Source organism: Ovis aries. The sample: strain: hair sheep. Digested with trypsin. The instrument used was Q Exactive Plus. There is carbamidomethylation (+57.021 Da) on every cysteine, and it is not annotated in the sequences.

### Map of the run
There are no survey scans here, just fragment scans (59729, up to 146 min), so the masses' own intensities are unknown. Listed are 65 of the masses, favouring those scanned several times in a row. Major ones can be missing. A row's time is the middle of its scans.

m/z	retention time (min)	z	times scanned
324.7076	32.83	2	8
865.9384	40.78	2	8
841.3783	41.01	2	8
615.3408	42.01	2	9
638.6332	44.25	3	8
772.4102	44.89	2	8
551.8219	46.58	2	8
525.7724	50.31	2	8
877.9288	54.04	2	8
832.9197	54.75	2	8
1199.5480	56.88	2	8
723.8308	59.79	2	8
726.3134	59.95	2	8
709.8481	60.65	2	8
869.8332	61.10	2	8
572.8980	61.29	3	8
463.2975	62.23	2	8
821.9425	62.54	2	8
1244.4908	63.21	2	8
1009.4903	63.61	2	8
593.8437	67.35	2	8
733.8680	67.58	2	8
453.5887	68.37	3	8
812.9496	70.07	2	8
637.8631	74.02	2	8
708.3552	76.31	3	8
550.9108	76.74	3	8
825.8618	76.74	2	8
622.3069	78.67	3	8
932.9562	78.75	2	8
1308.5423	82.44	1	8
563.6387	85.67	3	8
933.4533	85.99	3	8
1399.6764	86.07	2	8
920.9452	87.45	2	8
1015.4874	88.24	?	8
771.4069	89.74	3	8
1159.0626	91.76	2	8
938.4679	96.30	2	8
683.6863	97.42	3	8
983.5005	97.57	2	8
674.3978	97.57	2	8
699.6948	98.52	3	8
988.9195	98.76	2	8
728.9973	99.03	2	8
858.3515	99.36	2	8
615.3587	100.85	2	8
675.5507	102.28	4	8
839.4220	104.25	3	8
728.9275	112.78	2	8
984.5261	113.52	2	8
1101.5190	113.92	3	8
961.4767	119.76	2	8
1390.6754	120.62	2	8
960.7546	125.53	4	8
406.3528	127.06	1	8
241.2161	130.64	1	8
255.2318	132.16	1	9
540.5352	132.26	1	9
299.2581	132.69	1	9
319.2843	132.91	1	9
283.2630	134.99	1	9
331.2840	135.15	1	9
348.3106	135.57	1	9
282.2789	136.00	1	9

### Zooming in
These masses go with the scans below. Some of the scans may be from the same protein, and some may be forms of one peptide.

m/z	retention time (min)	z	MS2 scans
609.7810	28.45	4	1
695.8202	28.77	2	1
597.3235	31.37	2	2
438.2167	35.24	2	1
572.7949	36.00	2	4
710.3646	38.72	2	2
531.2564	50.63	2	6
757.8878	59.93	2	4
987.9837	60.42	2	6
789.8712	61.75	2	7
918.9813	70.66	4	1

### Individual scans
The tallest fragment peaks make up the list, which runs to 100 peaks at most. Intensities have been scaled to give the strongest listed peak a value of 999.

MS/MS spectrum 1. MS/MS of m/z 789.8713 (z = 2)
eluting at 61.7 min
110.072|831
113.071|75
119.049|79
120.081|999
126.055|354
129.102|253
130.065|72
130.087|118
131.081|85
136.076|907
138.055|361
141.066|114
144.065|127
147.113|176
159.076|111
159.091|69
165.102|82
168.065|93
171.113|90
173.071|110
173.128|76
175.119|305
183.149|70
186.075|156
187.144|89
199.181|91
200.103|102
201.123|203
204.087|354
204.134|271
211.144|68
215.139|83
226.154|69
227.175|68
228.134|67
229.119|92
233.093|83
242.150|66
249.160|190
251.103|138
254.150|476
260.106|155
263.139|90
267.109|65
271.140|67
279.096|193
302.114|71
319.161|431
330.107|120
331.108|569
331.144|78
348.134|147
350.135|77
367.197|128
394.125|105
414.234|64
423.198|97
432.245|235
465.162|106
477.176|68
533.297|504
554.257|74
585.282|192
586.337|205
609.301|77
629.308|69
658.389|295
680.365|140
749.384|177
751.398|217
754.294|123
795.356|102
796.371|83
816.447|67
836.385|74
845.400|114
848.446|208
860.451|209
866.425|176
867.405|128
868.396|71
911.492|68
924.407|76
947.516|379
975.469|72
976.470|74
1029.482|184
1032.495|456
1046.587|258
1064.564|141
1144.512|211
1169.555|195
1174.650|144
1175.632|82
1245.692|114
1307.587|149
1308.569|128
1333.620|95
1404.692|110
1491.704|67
Interpretation: no confident match

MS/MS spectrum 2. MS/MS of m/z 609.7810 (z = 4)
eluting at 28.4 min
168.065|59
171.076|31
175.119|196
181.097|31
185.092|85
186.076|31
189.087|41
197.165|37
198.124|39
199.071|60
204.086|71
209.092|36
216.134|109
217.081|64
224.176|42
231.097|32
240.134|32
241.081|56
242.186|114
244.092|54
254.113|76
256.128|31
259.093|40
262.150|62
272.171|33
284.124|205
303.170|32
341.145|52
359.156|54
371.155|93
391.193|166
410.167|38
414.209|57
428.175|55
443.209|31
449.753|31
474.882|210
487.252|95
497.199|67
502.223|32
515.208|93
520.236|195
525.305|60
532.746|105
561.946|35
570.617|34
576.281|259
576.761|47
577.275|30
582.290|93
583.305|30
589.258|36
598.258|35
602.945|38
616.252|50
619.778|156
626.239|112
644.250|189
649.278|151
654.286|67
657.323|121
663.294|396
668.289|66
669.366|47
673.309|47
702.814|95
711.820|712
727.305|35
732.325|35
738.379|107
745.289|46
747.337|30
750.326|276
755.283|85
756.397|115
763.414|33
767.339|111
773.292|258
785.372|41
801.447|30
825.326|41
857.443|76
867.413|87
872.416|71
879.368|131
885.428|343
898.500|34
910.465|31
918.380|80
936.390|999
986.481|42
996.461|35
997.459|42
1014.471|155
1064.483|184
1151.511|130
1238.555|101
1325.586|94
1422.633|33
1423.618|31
Interpretation: KLPGESGSEEPSSSKGETEESER
Match confidence: 99%
Runners-up: nothing close
Source protein: WAP four-disulfide core domain protein 13 (JEQ12_004689, A0A835ZW78)
Fragment annotation: {"y1": 175.119, "PS internal": 185.092, "ES-CO internal": 189.087, "SK-H2O internal": 198.124, "ES-H2O internal": 199.071, "SK internal": 216.134, "ES internal": 217.081, "b2-H2O": 224.176, "ET internal": 231.097, "EE-H2O internal": 241.081, "b2": 242.186, "EE internal": 259.093, "PGE internal": 284.124, "PSSS internal": 359.156, "PGES internal": 371.155, "y3": 391.193, "PGESG internal": 428.175, "y13+++": 474.882, "PSSSK internal": 487.252, "y4-H2O": 502.223, "PGESGS internal": 515.208, "y4": 520.236, "b5": 525.305, "y9++": 532.746, "y11++": 619.778, "y5": 649.278, "y12-H2O++": 654.286, "y12++": 663.294, "y13-H2O++": 702.814, "y13++": 711.820, "b8-H2O": 738.379, "y6": 750.326, "y14-H2O++": 767.339, "b9-H2O": 867.413, "y7": 879.368, "b9": 885.428, "y8-H2O": 918.380, "y8": 936.390, "a10": 986.481, "b10-H2O": 996.461, "b10-H2O 13C": 997.459, "b10": 1014.471, "y9": 1064.483, "y10": 1151.511, "y11": 1238.555, "y12": 1325.586, "y13": 1422.633}

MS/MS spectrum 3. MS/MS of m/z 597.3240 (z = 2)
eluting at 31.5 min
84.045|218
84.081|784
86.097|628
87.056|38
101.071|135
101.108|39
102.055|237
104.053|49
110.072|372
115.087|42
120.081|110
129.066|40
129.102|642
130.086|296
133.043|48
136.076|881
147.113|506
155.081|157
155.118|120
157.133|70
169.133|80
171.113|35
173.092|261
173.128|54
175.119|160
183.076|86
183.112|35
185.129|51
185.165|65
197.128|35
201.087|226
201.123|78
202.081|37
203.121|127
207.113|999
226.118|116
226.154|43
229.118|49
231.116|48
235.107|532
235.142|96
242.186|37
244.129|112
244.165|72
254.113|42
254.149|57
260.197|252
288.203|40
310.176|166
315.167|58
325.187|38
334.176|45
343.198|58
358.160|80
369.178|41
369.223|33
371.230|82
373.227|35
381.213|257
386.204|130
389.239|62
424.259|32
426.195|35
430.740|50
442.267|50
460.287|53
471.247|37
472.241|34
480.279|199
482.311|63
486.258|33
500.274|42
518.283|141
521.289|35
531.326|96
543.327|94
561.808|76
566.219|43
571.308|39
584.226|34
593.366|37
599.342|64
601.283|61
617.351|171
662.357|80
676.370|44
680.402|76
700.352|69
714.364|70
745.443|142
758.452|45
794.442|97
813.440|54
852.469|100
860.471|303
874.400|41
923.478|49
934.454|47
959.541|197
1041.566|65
Interpretation: AYVDKVEELK
Match confidence: 99%
Runners-up: nothing close
Source protein: Acyl-CoA-binding protein (JEQ12_009677, A0A6P3E1H6)
Fragment annotation: {"immonium E-H2O": 84.045, "immonium K-NH3": 84.081, "immonium L/I": 86.097, "immonium K": 101.108, "immonium E": 102.055, "y1-H2O": 129.102, "y1-NH3": 130.086, "immonium Y": 136.076, "y1": 147.113, "VE-CO internal": 201.123, "a2": 207.113, "VE internal": 229.118, "b2": 235.107, "y2-H2O": 242.186, "DK internal": 244.129, "y2": 260.197, "b3": 334.176, "VDK internal": 343.198, "VEE internal": 358.160, "y3-H2O": 371.230, "y6++": 373.227, "y3": 389.239, "y7++": 430.740, "VDKV internal": 442.267, "VEEL internal": 471.247, "DKVE internal": 472.241, "y8++": 480.279, "KVEE internal": 486.258, "y4-H2O": 500.274, "y4": 518.283, "y9++": 561.808, "y5-H2O": 599.342, "y5": 617.351, "b6": 676.370, "y6": 745.443, "y7": 860.471, "b8": 934.454, "y8": 959.541}
Further peaks fit a co-eluting peptide: EAAENSLVAYK, charge 2, m/z 597.80; its peaks: b2 201.087, y2 310.176, y3 381.213, y5 593.366, y6 680.402, y7 794.442, y8 923.478

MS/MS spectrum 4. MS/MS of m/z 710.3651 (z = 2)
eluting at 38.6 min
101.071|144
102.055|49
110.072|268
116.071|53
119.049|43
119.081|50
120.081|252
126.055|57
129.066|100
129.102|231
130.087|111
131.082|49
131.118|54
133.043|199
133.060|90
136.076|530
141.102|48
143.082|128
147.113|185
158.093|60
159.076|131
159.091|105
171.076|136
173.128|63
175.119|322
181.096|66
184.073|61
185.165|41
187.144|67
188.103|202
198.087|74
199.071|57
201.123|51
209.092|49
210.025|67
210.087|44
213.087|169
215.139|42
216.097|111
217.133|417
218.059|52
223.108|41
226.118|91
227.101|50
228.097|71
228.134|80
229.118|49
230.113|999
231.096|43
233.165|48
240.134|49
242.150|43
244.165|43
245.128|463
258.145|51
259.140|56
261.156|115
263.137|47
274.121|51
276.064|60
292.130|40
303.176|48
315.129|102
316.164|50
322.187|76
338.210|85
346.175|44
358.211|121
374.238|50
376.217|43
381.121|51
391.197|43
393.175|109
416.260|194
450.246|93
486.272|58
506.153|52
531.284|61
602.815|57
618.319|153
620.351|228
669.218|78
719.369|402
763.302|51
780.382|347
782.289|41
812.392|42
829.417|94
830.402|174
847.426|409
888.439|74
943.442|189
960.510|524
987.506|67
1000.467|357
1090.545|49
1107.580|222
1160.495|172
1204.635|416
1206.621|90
Interpretation: NTPFLQTSDIQR
Match confidence: 99%
Runners-up: nothing close
Source protein: Uncharacterized protein (A0AC11DXK9)
Fragment annotation: {"immonium Q": 101.071, "immonium F": 120.081, "y1-NH3": 158.093, "y1": 175.119, "a2": 188.103, "b2-H2O": 198.087, "b2-NH3": 199.071, "b2": 216.097, "y2": 303.176, "TPF internal": 346.175, "PFL internal": 358.211, "y3": 416.260, "PFLQ internal": 486.272, "y4": 531.284, "y10++": 602.815, "y5": 618.319, "y6": 719.369, "y7-H2O": 829.417, "y7-NH3": 830.402, "y7": 847.426, "y8": 960.510, "y9-NH3": 1090.545, "y9": 1107.580, "y10": 1204.635}

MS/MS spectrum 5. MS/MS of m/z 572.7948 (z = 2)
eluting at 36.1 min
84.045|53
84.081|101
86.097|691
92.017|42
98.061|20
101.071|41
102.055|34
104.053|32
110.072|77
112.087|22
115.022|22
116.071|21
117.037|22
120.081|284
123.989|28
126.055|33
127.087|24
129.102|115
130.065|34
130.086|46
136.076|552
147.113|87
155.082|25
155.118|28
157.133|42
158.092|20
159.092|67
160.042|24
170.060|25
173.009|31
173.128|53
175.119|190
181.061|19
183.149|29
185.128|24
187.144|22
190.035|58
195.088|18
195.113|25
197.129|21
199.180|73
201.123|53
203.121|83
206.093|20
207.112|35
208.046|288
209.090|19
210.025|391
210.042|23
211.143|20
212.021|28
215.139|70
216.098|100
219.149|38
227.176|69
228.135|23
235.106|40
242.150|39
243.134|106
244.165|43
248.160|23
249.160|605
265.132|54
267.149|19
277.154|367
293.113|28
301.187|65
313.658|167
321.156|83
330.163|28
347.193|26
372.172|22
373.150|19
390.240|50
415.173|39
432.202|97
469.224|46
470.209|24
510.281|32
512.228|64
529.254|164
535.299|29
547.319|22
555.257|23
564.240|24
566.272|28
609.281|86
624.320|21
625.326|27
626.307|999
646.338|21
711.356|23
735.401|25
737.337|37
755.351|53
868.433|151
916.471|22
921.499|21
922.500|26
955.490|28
Interpretation: YILEPPPCR
Match confidence: 99%
Runners-up: nothing close
Source protein: WAP four-disulfide core domain protein 13 (JEQ12_004689, A0A835ZW78)
Fragment annotation: {"immonium E-H2O": 84.045, "immonium L/I": 86.097, "immonium E": 102.055, "immonium R-NH3": 112.087, "immonium Y": 136.076, "y1-NH3": 158.092, "y1": 175.119, "PP internal": 195.113, "IL-CO internal": 199.180, "LE-CO internal": 215.139, "IL internal": 227.176, "LE internal": 243.134, "a2": 249.160, "y4++": 265.132, "b2": 277.154, "y5++": 313.658, "b3": 390.240, "y3-NH3": 415.173, "y3": 432.202, "y4-NH3": 512.228, "y4": 529.254, "y5-NH3": 609.281, "y5": 626.307, "y6-H2O": 737.337, "y6": 755.351, "y7": 868.433}

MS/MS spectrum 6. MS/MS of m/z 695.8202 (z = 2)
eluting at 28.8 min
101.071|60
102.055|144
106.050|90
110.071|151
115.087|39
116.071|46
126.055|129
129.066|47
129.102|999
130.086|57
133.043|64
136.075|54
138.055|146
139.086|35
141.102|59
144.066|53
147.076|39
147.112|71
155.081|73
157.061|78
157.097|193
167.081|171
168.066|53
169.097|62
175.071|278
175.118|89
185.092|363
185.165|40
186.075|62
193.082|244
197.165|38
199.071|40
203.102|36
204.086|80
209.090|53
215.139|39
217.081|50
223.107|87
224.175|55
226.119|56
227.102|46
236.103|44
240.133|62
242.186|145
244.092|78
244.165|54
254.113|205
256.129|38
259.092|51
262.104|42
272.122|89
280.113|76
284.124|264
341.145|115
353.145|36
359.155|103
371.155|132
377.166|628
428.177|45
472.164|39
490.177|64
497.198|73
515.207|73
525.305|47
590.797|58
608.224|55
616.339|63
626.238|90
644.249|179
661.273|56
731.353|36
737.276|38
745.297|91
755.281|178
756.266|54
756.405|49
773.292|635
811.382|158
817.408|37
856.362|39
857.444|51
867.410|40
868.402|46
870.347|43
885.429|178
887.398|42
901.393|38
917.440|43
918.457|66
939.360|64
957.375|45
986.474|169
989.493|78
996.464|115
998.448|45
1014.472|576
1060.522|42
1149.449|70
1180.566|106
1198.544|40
Relative to scan 2, the neutral mass is about 1045.47 Da lighter. Shared peaks include scan 2's b2, b5, b9 and b10. Moved by the same mass: scan 2's y11 to 193.082 (y2 here), y12 to 280.113 (y3 here), y13 to 377.166 (y4 here).
Interpretation: KLPGESGSEEPSSS
Match confidence: 99%
Runners-up: nothing close
Source protein: WAP four-disulfide core domain protein 13 (JEQ12_004689, A0A835ZW78)
Fragment annotation: {"immonium E": 102.055, "y1": 106.050, "y2-H2O": 175.071, "y2": 193.082, "b2-H2O": 224.175, "b2": 242.186, "PSS-H2O internal": 254.113, "y3-H2O": 262.104, "PSS internal": 272.122, "y3": 280.113, "PGE internal": 284.124, "y4-H2O": 359.155, "PGES internal": 371.155, "y4": 377.166, "PGESG internal": 428.177, "PGESGS internal": 515.207, "b5": 525.305, "b9-NH3": 868.402, "b9": 885.429, "a10": 986.474, "b10-H2O": 996.464, "b10": 1014.472, "y12": 1149.449}

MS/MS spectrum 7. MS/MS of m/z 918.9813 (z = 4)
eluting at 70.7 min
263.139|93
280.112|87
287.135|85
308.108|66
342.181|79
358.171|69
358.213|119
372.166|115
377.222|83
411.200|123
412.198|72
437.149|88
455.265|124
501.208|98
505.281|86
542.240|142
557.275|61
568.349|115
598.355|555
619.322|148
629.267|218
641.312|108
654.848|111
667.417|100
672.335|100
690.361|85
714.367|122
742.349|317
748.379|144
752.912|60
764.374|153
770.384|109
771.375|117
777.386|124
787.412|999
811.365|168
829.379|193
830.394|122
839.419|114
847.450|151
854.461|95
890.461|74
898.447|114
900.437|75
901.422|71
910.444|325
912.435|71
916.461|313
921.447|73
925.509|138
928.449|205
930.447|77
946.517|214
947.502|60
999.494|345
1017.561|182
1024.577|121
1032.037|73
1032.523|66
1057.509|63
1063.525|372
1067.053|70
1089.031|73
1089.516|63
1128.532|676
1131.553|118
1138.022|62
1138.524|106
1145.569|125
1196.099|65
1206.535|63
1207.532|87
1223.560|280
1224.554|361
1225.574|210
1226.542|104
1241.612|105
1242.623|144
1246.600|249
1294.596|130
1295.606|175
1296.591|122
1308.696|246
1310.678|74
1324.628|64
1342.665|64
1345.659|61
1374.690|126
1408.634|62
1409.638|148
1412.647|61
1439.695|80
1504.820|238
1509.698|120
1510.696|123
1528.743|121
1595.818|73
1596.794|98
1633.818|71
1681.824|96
Interpretation: TSAPPFILVGSNVQEAQDWKPVPGHAVVSQSEAVK
Match confidence: 90%
Runners-up: nothing close
Source protein: Calcium binding tyrosine phosphorylation regulated (CABYR, A0AC11EKA0)
Fragment annotation: {"y13++": 654.848, "y7": 748.379, "y15++": 752.912, "y8": 847.450, "y26+++": 916.461, "y9": 946.517, "y10": 1017.561, "y20++": 1067.053, "y13": 1308.696, "y25++": 1345.659, "y15": 1504.820}
Further peaks fit a co-eluting peptide: AYHEQLSVAEITNACFEPANQMVK, charge 3, m/z 917.43; its peaks: b3 372.166, y3 377.222, b4 501.208, y4 505.281, y5 619.322, b5 629.267, y6 690.361, b6 742.349, y7 787.412, b7 829.379, b8 928.449, b9 999.494, y9 1063.525, b10 1128.532, y10 1223.560, b11 1241.612, y11 1294.596, b12 1342.665, y12 1408.634

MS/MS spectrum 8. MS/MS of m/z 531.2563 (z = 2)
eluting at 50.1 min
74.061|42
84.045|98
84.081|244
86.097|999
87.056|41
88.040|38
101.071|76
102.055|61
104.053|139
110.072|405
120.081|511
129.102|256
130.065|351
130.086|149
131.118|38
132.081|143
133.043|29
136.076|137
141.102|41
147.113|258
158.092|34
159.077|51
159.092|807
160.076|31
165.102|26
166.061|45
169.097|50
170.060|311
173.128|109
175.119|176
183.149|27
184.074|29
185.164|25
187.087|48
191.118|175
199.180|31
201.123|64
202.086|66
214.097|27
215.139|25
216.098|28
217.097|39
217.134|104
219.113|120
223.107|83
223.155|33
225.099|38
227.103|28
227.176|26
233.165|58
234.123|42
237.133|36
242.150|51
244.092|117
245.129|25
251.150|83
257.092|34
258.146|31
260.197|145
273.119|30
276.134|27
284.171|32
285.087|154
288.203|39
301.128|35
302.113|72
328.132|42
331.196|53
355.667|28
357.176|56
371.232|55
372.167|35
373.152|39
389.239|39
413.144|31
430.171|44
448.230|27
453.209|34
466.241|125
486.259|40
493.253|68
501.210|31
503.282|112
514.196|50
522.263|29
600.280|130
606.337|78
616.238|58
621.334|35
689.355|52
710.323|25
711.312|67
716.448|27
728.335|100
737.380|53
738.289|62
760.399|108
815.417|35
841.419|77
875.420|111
Interpretation: WDAWNELK
Match confidence: 99%
Runners-up: nothing close
Source protein: Acyl-CoA-binding protein (JEQ12_009677, A0A6P3E1H6)
Fragment annotation: {"immonium E-H2O": 84.045, "immonium K-NH3": 84.081, "immonium L/I": 86.097, "immonium N": 87.056, "immonium D": 88.040, "immonium E": 102.055, "y1-H2O": 129.102, "y1-NH3": 130.086, "y1": 147.113, "immonium W": 159.092, "y2": 260.197, "b2": 302.113, "NEL internal": 357.176, "y3-H2O": 371.232, "AWN internal": 372.167, "b3": 373.152, "y3": 389.239, "WNE internal": 430.171, "y4-NH3": 486.259, "AWNE internal": 501.210, "y4": 503.282, "y5": 689.355, "y6": 760.399, "y7": 875.420}
Further peaks fit a co-eluting peptide: AFLQFYDR, charge 2, m/z 530.27; its peaks: y1 175.119, b2 219.113, y3 453.209, y4 600.280, y5 728.335, y6 841.419

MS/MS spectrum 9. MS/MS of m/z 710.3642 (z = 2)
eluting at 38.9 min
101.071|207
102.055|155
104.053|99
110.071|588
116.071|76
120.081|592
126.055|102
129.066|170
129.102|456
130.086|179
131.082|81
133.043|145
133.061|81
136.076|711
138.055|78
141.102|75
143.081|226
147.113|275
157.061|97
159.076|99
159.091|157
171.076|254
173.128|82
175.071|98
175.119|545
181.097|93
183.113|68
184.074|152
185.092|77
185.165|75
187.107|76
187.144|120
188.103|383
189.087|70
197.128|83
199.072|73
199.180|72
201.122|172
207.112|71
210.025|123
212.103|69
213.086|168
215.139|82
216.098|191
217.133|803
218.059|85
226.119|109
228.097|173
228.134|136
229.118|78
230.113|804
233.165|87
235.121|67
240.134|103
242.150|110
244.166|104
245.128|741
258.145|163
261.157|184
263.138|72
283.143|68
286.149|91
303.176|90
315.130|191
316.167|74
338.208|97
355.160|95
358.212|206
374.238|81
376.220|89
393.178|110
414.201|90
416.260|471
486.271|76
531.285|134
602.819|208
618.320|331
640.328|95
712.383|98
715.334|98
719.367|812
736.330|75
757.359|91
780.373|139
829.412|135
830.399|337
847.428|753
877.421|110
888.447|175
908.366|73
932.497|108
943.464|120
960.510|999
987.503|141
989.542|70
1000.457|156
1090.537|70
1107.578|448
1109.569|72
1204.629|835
The same precursor as scan 4 and at about the same time. Recurring here: scan 4's y4, y5, y6, y7, y8, y9, y10 and y10++.
Interpretation: NTPFLQTSDIQR
Match confidence: 99%
Runners-up: nothing close
Source protein: Uncharacterized protein (A0AC11DXK9)
Fragment annotation: {"immonium Q": 101.071, "immonium F": 120.081, "y1": 175.119, "a2": 188.103, "b2-NH3": 199.072, "b2": 216.098, "y2-NH3": 286.149, "y2": 303.176, "PFL internal": 358.212, "y3": 416.260, "PFLQ internal": 486.271, "y4": 531.285, "y10++": 602.819, "y5": 618.320, "y6": 719.367, "y7-H2O": 829.412, "y7-NH3": 830.399, "y7": 847.428, "y8": 960.510, "y9": 1107.578, "y10": 1204.629}

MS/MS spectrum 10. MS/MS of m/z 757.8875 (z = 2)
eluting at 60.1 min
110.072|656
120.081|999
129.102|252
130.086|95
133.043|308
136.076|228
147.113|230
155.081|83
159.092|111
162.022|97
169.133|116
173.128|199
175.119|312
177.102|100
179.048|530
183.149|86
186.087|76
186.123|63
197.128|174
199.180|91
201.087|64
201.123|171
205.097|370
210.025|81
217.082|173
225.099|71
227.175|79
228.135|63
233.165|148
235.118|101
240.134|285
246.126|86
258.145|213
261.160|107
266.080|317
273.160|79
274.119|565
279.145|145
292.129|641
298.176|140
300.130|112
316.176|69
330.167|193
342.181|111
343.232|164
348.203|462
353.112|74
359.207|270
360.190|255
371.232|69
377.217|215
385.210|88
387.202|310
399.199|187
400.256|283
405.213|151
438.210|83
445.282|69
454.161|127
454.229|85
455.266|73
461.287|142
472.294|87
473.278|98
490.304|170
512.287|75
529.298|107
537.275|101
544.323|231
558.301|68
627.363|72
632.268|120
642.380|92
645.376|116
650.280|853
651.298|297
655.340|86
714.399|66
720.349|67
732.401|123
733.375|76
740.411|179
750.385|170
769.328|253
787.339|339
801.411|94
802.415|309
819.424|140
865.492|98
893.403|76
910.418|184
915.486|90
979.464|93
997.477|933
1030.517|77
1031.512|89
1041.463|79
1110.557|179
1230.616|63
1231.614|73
Interpretation: FGSLLPIHPVTSSC
Match confidence: 99%
Runners-up: nothing close
Source protein: Serine/threonine-protein phosphatase 2A activator (JEQ12_013488, A0A6P7DTJ9)
Fragment annotation: {"immonium H": 110.072, "immonium F": 120.081, "immonium C(cam)": 133.043, "PV-CO internal": 169.133, "SL-CO internal": 173.128, "a2": 177.102, "y1": 179.048, "PV internal": 197.128, "LL-CO internal": 199.180, "SL internal": 201.123, "b2": 205.097, "LL internal": 227.175, "HP internal": 235.118, "GSL-H2O internal": 240.134, "GSL internal": 258.145, "y2": 266.080, "b3-H2O": 274.119, "b3": 292.129, "PVT internal": 298.176, "PIH internal": 348.203, "y3": 353.112, "a4": 377.217, "PVTS internal": 385.210, "b4-H2O": 387.202, "b4": 405.213, "y4": 454.161, "LPIH internal": 461.287, "PIHPV internal": 544.323, "y6-H2O": 632.268, "y6": 650.280, "y7-H2O": 769.328, "y7": 787.339, "b8": 865.492, "y9-H2O": 979.464, "y9": 997.477, "y10": 1110.557}

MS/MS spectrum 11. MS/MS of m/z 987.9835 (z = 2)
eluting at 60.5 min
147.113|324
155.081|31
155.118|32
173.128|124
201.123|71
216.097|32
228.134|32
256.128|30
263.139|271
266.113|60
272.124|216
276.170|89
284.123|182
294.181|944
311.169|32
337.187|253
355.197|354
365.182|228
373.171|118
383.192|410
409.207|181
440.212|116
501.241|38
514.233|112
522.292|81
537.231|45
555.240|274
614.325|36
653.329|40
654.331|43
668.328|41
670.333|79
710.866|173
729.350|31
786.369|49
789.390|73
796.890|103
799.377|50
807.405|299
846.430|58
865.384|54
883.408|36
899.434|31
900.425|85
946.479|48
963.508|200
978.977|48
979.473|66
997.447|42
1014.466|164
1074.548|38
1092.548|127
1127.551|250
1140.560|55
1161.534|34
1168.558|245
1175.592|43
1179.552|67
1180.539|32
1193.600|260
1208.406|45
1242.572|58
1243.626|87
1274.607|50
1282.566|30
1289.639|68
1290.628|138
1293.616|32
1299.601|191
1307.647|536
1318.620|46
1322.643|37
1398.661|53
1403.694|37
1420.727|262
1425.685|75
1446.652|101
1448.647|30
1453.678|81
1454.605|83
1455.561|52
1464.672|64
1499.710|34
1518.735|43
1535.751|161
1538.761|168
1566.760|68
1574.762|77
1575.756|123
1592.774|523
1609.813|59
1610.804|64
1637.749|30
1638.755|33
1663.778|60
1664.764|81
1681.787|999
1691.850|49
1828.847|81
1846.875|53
Interpretation: [-17.0265]-QATVGDINTERPGMLDFK
Match confidence: 99%
Runners-up: nothing close
Source protein: Acyl-CoA-binding protein (JEQ12_009677, A0A6P3E1H6)
Fragment annotation: {"y1": 147.113, "a2": 155.081, "TV-CO internal": 173.128, "TV internal": 201.123, "NT internal": 216.097, "IN internal": 228.134, "a3": 256.128, "b3-H2O": 266.113, "VGD internal": 272.124, "y2-H2O": 276.170, "b3": 284.123, "y2": 294.181, "a4": 355.197, "b4-H2O": 365.182, "TVGD internal": 373.171, "b4": 383.192, "y3": 409.207, "b5": 440.212, "NTER internal": 501.241, "PGMLD internal": 514.233, "y4": 522.292, "b6-H2O": 537.231, "b6": 555.240, "y5": 653.329, "y11++": 654.331, "b7": 668.328, "y12++": 710.866, "y7-H2O": 789.390, "y14++": 796.890, "y7": 807.405, "y15++": 846.430, "b9": 883.408, "y8-NH3": 946.479, "y8": 963.508, "precursor-H2O++": 978.977, "precursor-NH3++": 979.473, "y9-H2O": 1074.548, "y9": 1092.548, "a11": 1140.560, "b11": 1168.558, "y10-H2O": 1175.592, "y10": 1193.600, "y11-H2O": 1289.639, "y11-NH3": 1290.628, "y11": 1307.647, "b13": 1322.643, "y12-NH3": 1403.694, "y12": 1420.727, "a14": 1425.685, "b14": 1453.678, "y13-NH3": 1518.735, "y13": 1535.751, "a15": 1538.761, "b15": 1566.760, "y14-H2O": 1574.762, "y14-NH3": 1575.756, "y14": 1592.774, "b16-H2O": 1663.778, "b16-NH3": 1664.764, "b16": 1681.787, "y15": 1691.850, "b17": 1828.847}

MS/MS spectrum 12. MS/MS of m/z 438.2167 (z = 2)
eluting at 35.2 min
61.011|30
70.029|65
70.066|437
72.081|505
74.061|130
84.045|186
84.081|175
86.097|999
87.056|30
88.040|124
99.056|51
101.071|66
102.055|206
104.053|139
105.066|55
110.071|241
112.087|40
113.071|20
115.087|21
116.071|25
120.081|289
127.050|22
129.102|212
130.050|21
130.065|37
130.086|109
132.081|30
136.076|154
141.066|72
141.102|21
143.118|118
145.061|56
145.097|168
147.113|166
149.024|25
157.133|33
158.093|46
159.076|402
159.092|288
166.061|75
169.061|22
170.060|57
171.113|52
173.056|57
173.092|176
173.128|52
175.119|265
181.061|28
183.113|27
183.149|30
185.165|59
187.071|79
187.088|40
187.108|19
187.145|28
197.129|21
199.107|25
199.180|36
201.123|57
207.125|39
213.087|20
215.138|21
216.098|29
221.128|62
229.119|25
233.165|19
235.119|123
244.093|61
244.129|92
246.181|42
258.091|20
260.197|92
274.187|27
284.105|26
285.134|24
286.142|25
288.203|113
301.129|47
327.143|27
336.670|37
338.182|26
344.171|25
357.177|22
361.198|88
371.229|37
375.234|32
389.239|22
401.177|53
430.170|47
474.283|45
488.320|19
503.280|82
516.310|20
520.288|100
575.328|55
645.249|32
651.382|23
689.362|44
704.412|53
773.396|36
Relative to scan 8, the neutral mass is about 186.08 Da lighter. Shared peaks include that scan's y1, y2, y3, y4 and y5. Moved by the same mass: scan 8's b3 to 187.071 (b2 here).
Interpretation: DAWNELK
Match confidence: 60%
Runners-up: EGWENLK (confidence 10%)
Different peptides fit this precursor.
Source protein: Acyl-CoA-binding protein (JEQ12_009677, A0A6P3E1H6), if the peptide is right
Fragment annotation (first sequence): {"immonium E-H2O": 84.045, "immonium K-NH3": 84.081, "immonium L/I": 86.097, "immonium N": 87.056, "a1": 88.040, "immonium E": 102.055, "y1-H2O": 129.102, "y1-NH3": 130.086, "y1": 147.113, "a2": 159.076, "immonium W": 159.092, "b2-H2O": 169.061, "b2": 187.071, "y2": 260.197, "y5-NH3++": 336.670, "NEL internal": 357.177, "y3-H2O": 371.229, "y3": 389.239, "WNE internal": 430.170, "y4": 503.280, "y5": 689.362}

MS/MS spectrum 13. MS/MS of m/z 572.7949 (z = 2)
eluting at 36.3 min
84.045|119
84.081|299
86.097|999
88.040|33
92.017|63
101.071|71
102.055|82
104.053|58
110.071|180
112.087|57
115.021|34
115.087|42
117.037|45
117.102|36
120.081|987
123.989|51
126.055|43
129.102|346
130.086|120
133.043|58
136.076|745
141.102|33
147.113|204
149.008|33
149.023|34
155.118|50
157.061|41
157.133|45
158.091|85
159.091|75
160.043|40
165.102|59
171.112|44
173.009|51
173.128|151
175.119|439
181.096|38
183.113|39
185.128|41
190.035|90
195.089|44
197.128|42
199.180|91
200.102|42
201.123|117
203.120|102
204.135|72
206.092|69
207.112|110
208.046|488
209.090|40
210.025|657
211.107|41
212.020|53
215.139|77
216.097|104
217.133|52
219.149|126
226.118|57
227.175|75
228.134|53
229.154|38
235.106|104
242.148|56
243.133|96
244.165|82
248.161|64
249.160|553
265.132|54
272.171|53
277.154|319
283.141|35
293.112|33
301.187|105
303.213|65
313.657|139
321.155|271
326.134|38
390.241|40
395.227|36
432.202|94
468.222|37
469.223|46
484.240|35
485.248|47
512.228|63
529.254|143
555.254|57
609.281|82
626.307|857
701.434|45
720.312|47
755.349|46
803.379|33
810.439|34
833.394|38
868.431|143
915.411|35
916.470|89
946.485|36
Same precursor as scan 5 and at about the same time. Shared peaks include scan 5's y1, y3, y4, y4++, y5, y5++, y6 and y7.
Interpretation: YILEPPPCR
Match confidence: 99%
Runners-up: nothing close
Source protein: WAP four-disulfide core domain protein 13 (JEQ12_004689, A0A835ZW78)
Fragment annotation: {"immonium E-H2O": 84.045, "immonium L/I": 86.097, "immonium E": 102.055, "immonium R-NH3": 112.087, "immonium C(cam)": 133.043, "immonium Y": 136.076, "y1-NH3": 158.091, "y1": 175.119, "a2": 249.160, "y4++": 265.132, "b2": 277.154, "y5++": 313.657, "b3": 390.241, "y3": 432.202, "y4-NH3": 512.228, "y4": 529.254, "y5-NH3": 609.281, "y5": 626.307, "y6": 755.349, "b7": 810.439, "y7": 868.431}

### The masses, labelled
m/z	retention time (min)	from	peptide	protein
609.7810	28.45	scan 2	KLPGESGSEEPSSSKGETEESER	WAP four-disulfide core domain protein 13 (A0A835ZW78)
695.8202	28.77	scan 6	KLPGESGSEEPSSS	WAP four-disulfide core domain protein 13 (A0A835ZW78)
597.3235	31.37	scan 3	AYVDKVEELK	Acyl-CoA-binding protein (A0A6P3E1H6)
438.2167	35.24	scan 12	DAWNELK (uncertain)	Acyl-CoA-binding protein (A0A6P3E1H6), if the peptide is right
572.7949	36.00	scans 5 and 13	YILEPPPCR	WAP four-disulfide core domain protein 13 (A0A835ZW78)
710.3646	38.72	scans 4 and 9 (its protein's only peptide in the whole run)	NTPFLQTSDIQR	Uncharacterized protein (A0AC11DXK9) (rests on one peptide)
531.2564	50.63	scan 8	WDAWNELK	Acyl-CoA-binding protein (A0A6P3E1H6)
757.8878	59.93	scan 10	FGSLLPIHPVTSSC	Serine/threonine-protein phosphatase 2A activator (A0A6P7DTJ9)
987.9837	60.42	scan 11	[-17.0265]-QATVGDINTERPGMLDFK	Acyl-CoA-binding protein (A0A6P3E1H6)
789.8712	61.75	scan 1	unlabelled	-
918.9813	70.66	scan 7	TSAPPFILVGSNVQEAQDWKPVPGHAVVSQSEAVK	CABYR

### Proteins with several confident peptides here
- Scans 2, 5, 6 and 13: 3 peptides of WAP four-disulfide core domain protein 13 (JEQ12_004689, A0A835ZW78). These scans cover residues 167-175 and 270-292 of its 295 residues.
- Scans 3, 8 and 11: 3 peptides of Acyl-CoA-binding protein (JEQ12_009677, A0A6P3E1H6). These scans cover residues 34-51, 56-63 and 73-82 of its 87 residues. Scan 12 may belong here too.